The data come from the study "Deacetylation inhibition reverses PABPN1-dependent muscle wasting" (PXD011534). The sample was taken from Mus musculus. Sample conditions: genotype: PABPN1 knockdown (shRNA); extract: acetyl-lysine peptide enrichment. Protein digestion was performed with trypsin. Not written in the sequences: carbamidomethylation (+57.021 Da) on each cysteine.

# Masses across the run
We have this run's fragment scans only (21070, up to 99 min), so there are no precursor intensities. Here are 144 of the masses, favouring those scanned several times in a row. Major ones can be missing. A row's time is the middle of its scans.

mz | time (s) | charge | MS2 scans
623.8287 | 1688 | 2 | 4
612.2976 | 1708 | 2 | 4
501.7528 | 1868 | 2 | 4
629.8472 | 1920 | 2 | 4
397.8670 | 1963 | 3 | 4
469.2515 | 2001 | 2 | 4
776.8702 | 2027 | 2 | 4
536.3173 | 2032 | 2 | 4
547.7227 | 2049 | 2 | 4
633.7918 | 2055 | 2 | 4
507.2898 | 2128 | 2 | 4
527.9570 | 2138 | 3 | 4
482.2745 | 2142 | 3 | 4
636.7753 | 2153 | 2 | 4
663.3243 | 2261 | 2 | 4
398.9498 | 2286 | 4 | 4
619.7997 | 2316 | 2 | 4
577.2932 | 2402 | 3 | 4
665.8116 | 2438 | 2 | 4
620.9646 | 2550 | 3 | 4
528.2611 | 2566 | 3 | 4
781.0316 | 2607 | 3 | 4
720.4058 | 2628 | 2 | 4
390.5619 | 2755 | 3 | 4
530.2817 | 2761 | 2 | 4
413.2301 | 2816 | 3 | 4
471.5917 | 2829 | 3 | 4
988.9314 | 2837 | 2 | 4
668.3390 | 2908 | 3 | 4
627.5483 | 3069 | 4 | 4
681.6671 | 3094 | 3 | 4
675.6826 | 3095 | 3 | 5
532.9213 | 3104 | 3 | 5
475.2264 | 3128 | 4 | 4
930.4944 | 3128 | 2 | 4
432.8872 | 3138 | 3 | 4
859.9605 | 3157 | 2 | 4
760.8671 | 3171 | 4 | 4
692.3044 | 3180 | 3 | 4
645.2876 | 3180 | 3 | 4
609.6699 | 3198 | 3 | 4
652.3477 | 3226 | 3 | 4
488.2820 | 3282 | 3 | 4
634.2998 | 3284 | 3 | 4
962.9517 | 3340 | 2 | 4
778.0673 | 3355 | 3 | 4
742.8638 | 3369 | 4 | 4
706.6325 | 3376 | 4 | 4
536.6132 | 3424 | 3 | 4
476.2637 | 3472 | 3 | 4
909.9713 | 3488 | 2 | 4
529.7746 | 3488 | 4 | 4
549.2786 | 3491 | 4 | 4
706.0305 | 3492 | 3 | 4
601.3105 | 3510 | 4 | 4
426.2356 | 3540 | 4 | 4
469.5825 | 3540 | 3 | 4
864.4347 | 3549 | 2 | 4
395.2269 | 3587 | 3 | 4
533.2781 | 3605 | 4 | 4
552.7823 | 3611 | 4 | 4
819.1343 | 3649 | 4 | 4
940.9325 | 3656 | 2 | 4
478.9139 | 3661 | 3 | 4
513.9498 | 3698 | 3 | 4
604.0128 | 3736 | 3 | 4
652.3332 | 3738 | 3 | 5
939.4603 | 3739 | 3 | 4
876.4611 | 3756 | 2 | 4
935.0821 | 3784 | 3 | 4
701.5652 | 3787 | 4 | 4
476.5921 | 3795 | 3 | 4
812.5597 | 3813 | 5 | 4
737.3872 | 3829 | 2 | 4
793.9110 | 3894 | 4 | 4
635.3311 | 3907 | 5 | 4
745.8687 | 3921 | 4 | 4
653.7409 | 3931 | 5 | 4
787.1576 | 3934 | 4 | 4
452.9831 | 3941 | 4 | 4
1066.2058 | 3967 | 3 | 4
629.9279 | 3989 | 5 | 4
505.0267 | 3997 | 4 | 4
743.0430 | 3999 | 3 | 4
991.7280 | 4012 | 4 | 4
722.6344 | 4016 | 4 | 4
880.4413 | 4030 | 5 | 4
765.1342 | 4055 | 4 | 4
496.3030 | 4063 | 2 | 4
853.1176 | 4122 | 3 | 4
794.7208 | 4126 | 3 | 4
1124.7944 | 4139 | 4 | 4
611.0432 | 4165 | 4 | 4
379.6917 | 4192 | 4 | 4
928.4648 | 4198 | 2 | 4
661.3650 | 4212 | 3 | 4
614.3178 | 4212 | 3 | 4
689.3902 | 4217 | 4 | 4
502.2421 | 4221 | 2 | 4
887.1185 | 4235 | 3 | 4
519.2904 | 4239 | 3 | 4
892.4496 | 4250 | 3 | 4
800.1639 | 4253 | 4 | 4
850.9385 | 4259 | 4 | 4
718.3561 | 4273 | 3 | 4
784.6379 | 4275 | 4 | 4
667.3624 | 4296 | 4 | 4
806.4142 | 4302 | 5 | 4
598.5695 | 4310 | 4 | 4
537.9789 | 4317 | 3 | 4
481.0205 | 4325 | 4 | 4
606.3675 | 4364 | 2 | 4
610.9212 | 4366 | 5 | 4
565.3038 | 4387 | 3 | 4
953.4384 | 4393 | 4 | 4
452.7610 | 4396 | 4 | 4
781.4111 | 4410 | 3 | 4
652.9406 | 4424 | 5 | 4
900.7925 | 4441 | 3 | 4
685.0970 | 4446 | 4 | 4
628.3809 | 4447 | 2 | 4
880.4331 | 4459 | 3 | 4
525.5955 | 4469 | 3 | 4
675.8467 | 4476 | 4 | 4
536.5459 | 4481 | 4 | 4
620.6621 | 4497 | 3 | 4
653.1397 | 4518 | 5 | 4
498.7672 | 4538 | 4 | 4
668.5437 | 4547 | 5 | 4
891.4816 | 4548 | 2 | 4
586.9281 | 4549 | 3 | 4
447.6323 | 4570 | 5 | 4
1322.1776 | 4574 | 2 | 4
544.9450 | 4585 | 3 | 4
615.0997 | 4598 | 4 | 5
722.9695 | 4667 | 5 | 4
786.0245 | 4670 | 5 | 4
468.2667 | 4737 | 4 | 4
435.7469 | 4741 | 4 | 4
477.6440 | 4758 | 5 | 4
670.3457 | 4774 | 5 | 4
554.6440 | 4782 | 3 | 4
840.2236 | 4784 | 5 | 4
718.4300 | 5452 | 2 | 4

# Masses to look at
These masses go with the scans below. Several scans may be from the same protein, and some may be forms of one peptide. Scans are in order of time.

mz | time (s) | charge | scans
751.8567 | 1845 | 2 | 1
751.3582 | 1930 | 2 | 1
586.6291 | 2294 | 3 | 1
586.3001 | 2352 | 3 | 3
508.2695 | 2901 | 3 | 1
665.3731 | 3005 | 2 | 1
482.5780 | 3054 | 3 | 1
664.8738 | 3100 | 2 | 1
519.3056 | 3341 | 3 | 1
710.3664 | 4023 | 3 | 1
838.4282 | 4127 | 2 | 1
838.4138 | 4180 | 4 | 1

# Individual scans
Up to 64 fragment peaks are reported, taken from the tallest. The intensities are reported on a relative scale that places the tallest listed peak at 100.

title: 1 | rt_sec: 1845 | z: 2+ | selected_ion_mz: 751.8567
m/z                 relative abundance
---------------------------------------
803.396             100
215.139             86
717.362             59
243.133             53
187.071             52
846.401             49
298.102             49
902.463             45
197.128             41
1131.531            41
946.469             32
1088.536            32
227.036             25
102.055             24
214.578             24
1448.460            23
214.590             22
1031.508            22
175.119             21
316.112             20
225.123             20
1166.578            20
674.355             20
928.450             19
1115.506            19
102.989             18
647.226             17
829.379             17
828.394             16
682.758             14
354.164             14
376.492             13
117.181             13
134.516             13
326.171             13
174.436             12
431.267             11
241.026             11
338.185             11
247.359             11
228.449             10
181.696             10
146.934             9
Assignment: unknown

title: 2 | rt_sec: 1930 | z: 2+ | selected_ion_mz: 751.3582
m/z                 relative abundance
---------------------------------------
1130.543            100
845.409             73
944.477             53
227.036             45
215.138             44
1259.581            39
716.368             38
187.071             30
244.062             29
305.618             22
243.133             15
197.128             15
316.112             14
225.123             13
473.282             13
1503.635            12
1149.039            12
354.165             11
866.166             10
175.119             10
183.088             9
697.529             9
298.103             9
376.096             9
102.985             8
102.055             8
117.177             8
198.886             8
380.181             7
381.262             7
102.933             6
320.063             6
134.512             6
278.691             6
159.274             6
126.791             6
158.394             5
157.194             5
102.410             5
Assignment: ELEGEVENEQK[+42.0106]R (99%)
Ions assigned: 102.06: a(1)+, 175.12: y(1)+, 187.07: internal EG, 215.14: a(2)+, 225.12: b(2)-H2O+, 243.13: b(2)+, 298.10: internal EGE-H2O, 316.11: internal EGE, 354.17: b(3)-H2O+, 473.28: y(3)+, 716.37: y(5)+, 845.41: y(6)+, 944.48: y(7)+, 1130.54: y(9)+, 1259.58: y(10)+

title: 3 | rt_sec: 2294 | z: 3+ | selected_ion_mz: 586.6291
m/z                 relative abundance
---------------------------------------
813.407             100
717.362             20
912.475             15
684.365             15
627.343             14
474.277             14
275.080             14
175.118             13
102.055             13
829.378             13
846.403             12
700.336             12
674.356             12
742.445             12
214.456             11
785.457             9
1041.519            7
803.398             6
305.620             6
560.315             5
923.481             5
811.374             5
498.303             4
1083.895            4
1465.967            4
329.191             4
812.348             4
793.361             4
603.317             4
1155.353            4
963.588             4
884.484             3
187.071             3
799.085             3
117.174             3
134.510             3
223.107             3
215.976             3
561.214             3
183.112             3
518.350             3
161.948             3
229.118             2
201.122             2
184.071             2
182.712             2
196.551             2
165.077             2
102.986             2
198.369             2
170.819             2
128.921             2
Assignment: VRELEGEVENEQK[+43.0058]R (90%)
Ions assigned: 102.06: imm E, 175.12: y(1)+, 187.07: internal EG, 201.12: internal EV-CO, 229.12: internal EV, 329.19: y(2)-NH3+, 474.28: y(3)+, 498.30: b(4)+, 603.32: y(4)+, 627.34: b(5)+, 684.37: b(6)+, 700.34: y(5)-NH3+, 717.36: y(5)+, 813.41: b(7)+, 829.38: y(6)-NH3+, 846.40: y(6)+, 884.48: a(8)+, 912.48: b(8)+, 1041.52: b(9)+

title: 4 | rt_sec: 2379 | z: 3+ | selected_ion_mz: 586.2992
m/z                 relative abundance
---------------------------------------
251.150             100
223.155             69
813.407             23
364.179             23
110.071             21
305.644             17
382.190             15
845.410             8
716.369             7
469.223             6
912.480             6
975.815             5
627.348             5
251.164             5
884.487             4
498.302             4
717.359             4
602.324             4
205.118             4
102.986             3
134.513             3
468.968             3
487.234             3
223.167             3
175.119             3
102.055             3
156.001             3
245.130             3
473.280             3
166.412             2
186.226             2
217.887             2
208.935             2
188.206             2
Against scan 2, this peptide measures about 255.17 Da heavier. The peaks in common include that scan's y(1)+, y(3)+, y(5)+ and y(6)+. Moved by the same mass: scan 2's b(2)+ to 498.30 (b(4)+ here).
Assignment: VRELEGEVENEQK[+42.0106]R (99%)
Ions assigned: 102.06: imm E, 175.12: y(1)+, 473.28: y(3)+, 498.30: b(4)+, 602.32: y(4)+, 627.35: b(5)+, 716.37: y(5)+, 813.41: b(7)+, 845.41: y(6)+, 884.49: a(8)+, 912.48: b(8)+

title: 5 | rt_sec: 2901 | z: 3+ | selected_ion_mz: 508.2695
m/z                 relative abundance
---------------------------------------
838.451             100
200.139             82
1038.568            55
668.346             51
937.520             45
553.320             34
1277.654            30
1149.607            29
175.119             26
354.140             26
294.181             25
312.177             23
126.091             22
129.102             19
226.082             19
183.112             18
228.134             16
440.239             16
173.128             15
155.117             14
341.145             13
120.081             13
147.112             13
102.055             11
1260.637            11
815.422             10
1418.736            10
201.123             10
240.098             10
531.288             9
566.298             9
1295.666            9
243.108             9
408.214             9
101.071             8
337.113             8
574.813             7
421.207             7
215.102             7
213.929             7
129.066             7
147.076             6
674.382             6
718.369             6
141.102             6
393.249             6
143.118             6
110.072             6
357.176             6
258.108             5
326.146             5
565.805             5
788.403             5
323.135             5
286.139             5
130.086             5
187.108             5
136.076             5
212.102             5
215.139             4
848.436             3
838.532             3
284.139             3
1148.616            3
Assignment: NLEQTVK[+42.0106]DLQHR (99%)
Ions assigned: 101.07: imm Q, 102.06: imm E, 110.07: imm H, 126.09: imm K(ac)-NH3, 143.12: imm K(ac), 173.13: internal TV-CO, 175.12: y(1)+, 183.11: internal TV-H2O, 200.14: a(2)+, 201.12: internal TV, 228.13: b(2)+, 240.10: internal EQ-H2O, 258.11: internal EQ, 286.14: internal K[+42.0106]D, 312.18: y(2)+, 357.18: b(3)+, 440.24: y(3)+, 553.32: y(4)+, 574.81: y(9)-H2O++, 668.35: y(5)+, 838.45: y(6)+, 937.52: y(7)+, 1038.57: y(8)+, 1148.62: y(9)-H2O+, 1149.61: y(9)-NH3+, 1277.65: y(10)-H2O+, 1295.67: y(10)+

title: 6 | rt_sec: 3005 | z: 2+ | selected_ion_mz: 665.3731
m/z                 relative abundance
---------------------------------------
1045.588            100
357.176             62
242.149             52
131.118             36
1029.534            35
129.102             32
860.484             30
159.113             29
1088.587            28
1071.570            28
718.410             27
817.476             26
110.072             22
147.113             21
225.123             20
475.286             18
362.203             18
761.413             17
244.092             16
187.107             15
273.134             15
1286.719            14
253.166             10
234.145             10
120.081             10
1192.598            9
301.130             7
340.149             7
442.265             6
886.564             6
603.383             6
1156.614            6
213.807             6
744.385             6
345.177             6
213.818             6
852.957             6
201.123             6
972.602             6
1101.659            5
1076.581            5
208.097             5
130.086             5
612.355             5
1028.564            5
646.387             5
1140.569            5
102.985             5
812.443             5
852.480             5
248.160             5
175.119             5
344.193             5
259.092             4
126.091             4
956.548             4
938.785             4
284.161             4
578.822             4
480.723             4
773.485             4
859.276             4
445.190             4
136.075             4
Assignment: LQDLVDK[+43.0058]LQSK (90%)
Ions assigned: 129.10: y(1)-H2O+, 130.09: y(1)-NH3+, 147.11: y(1)+, 225.12: b(2)-NH3+, 234.15: y(2)+, 242.15: b(2)+, 340.15: b(3)-NH3+, 344.19: y(3)-H2O+, 345.18: y(3)-NH3+, 357.18: b(3)+, 362.20: y(3)+, 475.29: y(4)+, 646.39: y(5)+, 744.39: y(6)-NH3+, 761.41: y(6)+, 860.48: y(7)+, 1071.57: y(9)-NH3+, 1088.59: y(9)+

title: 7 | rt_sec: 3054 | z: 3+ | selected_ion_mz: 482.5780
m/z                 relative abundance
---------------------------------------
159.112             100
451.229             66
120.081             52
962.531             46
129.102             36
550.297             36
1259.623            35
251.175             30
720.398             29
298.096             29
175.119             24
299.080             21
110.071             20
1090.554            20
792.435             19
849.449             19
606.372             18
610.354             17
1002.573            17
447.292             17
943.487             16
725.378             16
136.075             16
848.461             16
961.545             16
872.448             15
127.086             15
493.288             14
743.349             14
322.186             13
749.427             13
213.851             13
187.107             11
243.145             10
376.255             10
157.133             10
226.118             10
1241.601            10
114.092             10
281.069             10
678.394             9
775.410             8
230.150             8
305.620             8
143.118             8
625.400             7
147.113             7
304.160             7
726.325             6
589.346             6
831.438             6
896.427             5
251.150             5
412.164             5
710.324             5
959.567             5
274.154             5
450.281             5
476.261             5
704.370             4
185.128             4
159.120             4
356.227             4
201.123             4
Assignment: SVCHLQK[+43.0058]VFER (85%)
Ions assigned: 110.07: imm H, 120.08: imm F, 159.11: a(2)+, 175.12: y(1)+, 187.11: b(2)+, 226.12: y(3)++, 251.15: internal HL, 298.10: internal CH, 304.16: y(2)+, 451.23: y(3)+, 550.30: y(4)+, 704.37: y(5)-NH3+, 831.44: y(6)-H2O+, 849.45: y(6)+, 896.43: b(7)+, 962.53: y(7)+, 1241.60: y(9)-H2O+, 1259.62: y(9)+

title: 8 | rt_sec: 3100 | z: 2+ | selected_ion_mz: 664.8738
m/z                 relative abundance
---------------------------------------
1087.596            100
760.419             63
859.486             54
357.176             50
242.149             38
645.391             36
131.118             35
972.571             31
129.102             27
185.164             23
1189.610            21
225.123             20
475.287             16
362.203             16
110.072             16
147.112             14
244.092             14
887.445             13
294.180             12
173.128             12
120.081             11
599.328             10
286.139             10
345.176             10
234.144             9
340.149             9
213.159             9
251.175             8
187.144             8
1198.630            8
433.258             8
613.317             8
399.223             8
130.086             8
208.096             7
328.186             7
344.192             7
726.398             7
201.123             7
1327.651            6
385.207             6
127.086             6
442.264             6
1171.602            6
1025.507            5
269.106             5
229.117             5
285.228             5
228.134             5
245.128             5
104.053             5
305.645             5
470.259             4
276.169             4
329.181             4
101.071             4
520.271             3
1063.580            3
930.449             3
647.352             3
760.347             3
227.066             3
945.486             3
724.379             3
Relative to scan 6, the neutral mass is about 1.00 Da lighter. Recurring here: that scan's b(2)+, b(3)+, y(1)+, y(2)+, y(3)+ and y(4)+. Moved by the same mass: that scan's y(5)+ to 645.39, y(6)+ to 760.42, y(7)+ to 859.49, y(9)+ to 1087.60.
Assignment: LQDLVDK[+42.0106]LQSK (99%)
Ions assigned: 101.07: imm Q, 129.10: y(1)-H2O+, 130.09: y(1)-NH3+, 147.11: y(1)+, 185.16: internal LV-CO, 201.12: internal DL-CO, 213.16: internal LV, 225.12: b(2)-NH3+, 229.12: internal DL, 234.14: y(2)+, 242.15: b(2)+, 244.09: internal QD, 286.14: internal DK[+42.0106], 328.19: internal DLV, 329.18: a(3)+, 340.15: b(3)-NH3+, 344.19: y(3)-H2O+, 345.18: y(3)-NH3+, 357.18: b(3)+, 362.20: y(3)+, 385.21: internal VDK[+42.0106], 399.22: internal DK[+42.0106]L, 442.26: a(4)+, 470.26: b(4)+, 475.29: y(4)+, 599.33: y(10)-H2O++, 645.39: y(5)+, 760.42: y(6)+, 859.49: y(7)+, 972.57: y(8)+, 1087.60: y(9)+, 1198.63: y(10)-NH3+

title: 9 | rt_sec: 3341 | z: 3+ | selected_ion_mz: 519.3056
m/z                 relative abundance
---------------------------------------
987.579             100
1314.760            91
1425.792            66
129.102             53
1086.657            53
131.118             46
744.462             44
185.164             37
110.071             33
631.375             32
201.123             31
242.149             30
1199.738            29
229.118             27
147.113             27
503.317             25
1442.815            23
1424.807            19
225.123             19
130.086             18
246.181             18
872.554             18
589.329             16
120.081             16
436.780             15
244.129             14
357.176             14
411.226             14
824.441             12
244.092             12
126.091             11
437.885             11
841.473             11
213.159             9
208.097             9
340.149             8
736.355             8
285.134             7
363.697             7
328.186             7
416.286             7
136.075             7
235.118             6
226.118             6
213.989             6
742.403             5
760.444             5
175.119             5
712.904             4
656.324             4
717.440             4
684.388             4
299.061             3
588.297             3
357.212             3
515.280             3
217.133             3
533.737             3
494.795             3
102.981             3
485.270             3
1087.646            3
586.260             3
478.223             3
Relative to scan 8, this peptide measures about 227.16 Da heavier. Recurring here: that scan's b(2)+, b(3)+ and y(1)+. Moved by the same mass: scan 8's y(5)+ to 872.55 (y(7)+ here), y(6)+ to 987.58 (y(8)+ here), y(7)+ to 1086.66 (y(9)+ here), y(8)+ to 1199.74 (y(10)+ here), y(9)+ to 1314.76 (y(11)+ here).
Assignment: LQDLVDKLQSK[+42.0106]VK (99%)
Ions assigned: 126.09: imm K(ac)-NH3, 129.10: y(1)-H2O+, 130.09: y(1)-NH3+, 147.11: y(1)+, 185.16: internal LV-CO, 201.12: internal DL-CO, 213.16: internal LV, 225.12: b(2)-NH3+, 229.12: internal DL, 242.15: b(2)+, 244.09: internal QD, 244.13: internal DK, 246.18: y(2)+, 328.19: internal DLV, 340.15: b(3)-NH3+, 357.18: b(3)+, 357.21: internal DKL, 416.29: y(3)+, 436.78: y(7)++, 485.27: internal DKLQ, 503.32: y(4)+, 631.38: y(5)+, 712.90: y(12)-H2O++, 744.46: y(6)+, 872.55: y(7)+, 987.58: y(8)+, 1086.66: y(9)+, 1199.74: y(10)+, 1314.76: y(11)+, 1424.81: y(12)-H2O+, 1425.79: y(12)-NH3+, 1442.82: y(12)+

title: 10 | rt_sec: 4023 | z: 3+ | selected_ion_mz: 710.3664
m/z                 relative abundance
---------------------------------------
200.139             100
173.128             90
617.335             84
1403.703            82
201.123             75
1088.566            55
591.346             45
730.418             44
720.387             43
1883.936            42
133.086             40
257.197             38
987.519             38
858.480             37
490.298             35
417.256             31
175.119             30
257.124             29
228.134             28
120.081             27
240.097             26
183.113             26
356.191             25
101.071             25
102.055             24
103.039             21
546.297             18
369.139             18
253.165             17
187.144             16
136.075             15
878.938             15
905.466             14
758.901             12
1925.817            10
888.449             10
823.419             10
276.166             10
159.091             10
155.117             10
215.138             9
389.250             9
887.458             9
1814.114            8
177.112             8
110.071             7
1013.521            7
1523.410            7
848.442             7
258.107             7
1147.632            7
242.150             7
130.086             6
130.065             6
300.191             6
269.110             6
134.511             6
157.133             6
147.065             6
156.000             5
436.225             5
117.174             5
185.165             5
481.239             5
Assignment: NLQQEISDLTEQIAEGGKR (99%)
Ions assigned: 101.07: imm Q, 102.06: imm E, 173.13: internal IS-CO, 175.12: y(1)+, 183.11: internal IS-H2O, 187.14: internal LT-CO, 200.14: a(2)+, 201.12: internal IS, 215.14: internal LT, 228.13: b(2)+, 240.10: internal QE-H2O, 242.15: internal LQ, 257.12: internal QQ, 258.11: internal QE, 356.19: b(3)+, 417.26: y(4)+, 546.30: y(5)+, 617.34: y(6)+, 730.42: y(7)+, 758.90: y(14)++, 823.42: y(15)++, 858.48: y(8)+, 878.94: y(16)-NH3++, 887.46: y(16)++, 987.52: y(9)+, 1088.57: y(10)+, 1403.70: y(13)+, 1883.94: y(17)-H2O+

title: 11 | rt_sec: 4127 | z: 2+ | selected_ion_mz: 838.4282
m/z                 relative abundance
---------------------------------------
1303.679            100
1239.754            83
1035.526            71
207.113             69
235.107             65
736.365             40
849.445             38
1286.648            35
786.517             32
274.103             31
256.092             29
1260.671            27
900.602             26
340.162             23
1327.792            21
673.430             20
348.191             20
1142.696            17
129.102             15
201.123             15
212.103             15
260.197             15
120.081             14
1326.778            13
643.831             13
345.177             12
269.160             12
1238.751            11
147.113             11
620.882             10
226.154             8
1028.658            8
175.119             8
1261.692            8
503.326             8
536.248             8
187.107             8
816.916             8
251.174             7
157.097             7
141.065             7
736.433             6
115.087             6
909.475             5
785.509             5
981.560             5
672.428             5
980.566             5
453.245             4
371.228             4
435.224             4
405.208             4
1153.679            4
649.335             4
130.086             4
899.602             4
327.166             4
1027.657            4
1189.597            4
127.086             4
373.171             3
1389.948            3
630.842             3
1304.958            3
Assignment: GTDVPK[+42.0106]WISIMTER at M+1 (99%)
Ions assigned: 141.07: b(2)-H2O+, 175.12: y(1)+, 256.09: b(3)-H2O+, 274.10: b(3)+, 345.18: a(4)+, 373.17: b(4)+, 405.21: y(3)+, 536.25: y(4)+, 649.34: y(5)+, 736.37: y(6)+, 849.45: y(7)+, 1035.53: y(8)+

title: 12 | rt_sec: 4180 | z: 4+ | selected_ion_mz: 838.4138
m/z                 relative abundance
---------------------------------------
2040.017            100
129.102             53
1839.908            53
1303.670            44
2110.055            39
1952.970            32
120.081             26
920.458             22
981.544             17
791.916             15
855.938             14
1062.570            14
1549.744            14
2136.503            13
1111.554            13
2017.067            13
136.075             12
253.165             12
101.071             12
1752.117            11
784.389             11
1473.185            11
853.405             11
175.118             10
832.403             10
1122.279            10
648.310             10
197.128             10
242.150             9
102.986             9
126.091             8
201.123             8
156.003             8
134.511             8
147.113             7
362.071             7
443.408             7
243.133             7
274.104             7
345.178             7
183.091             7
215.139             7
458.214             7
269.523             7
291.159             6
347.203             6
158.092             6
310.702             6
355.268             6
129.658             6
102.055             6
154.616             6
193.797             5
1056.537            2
Assignment: QIEQ[+0.9840]EK[+42.0106]SELQAALEEAEASLEHEEGKILR (20%); else QIEQEK[+42.0106]SELQ[+0.9840]AALEEAEASLEHEEGKILR (15%); else QIEQEK[+42.0106]SELQAALEEAEASLEHEEGKILR at M+1 (15%); else Q[+0.9840]IEQEK[+42.0106]SELQAALEEAEASLEHEEGKILR (10%)
Ions assigned for the first candidate: 101.07: a(1)+, 102.06: imm E, 126.09: imm K(ac)-NH3, 158.09: y(1)-NH3+, 175.12: y(1)+, 242.15: b(2)+, 355.27: internal KIL, 855.94: y(15)++, 920.46: y(16)++, 981.54: y(8)+, 1839.91: y(16)+, 1952.97: y(17)+

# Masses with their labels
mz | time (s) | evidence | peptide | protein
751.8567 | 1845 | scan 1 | unknown | -
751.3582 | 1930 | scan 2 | ELEGEVENEQK[+42.0106]R | Myh1 (or a close relative)
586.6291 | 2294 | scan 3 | VRELEGEVENEQK[+43.0058]R | Myh1 (or a close relative)
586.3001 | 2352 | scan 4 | VRELEGEVENEQK[+42.0106]R | Myh1 (or a close relative)
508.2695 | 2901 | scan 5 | NLEQTVK[+42.0106]DLQHR | Myh1 (or a close relative)
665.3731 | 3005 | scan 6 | LQDLVDK[+43.0058]LQSK | Myh1
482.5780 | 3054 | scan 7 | SVCHLQK[+43.0058]VFER | Anxa2
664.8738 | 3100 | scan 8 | LQDLVDK[+42.0106]LQSK | Myh1
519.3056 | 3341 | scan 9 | LQDLVDKLQSK[+42.0106]VK | Myh1
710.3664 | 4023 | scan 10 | NLQQEISDLTEQIAEGGKR | Myh1 (or a close relative)
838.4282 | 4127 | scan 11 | GTDVPK[+42.0106]WISIMTER at M+1 | Anxa2
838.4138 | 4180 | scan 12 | QIEQ[+0.9840]EK[+42.0106]SELQAALEEAEASLEHEEGKILR (only a guess) | Myh1, if the peptide is right

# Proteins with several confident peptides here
- Scans 2, 3, 4, 5, 6, 8, 9 and 10: 6 peptides of Myosin-1 (Myh1, Q5SX40). These scans cover residues 1511-1529, 1792-1803, 1826-1839 and 1871-1883 of its 1942 residues. 4 of the peptides could also come from a close relative. Scan 12 may belong here too.
- Scans 7 and 11: 2 peptides of Annexin A2 (Anxa2, P07356). These scans cover residues 207-231 of its 339 residues.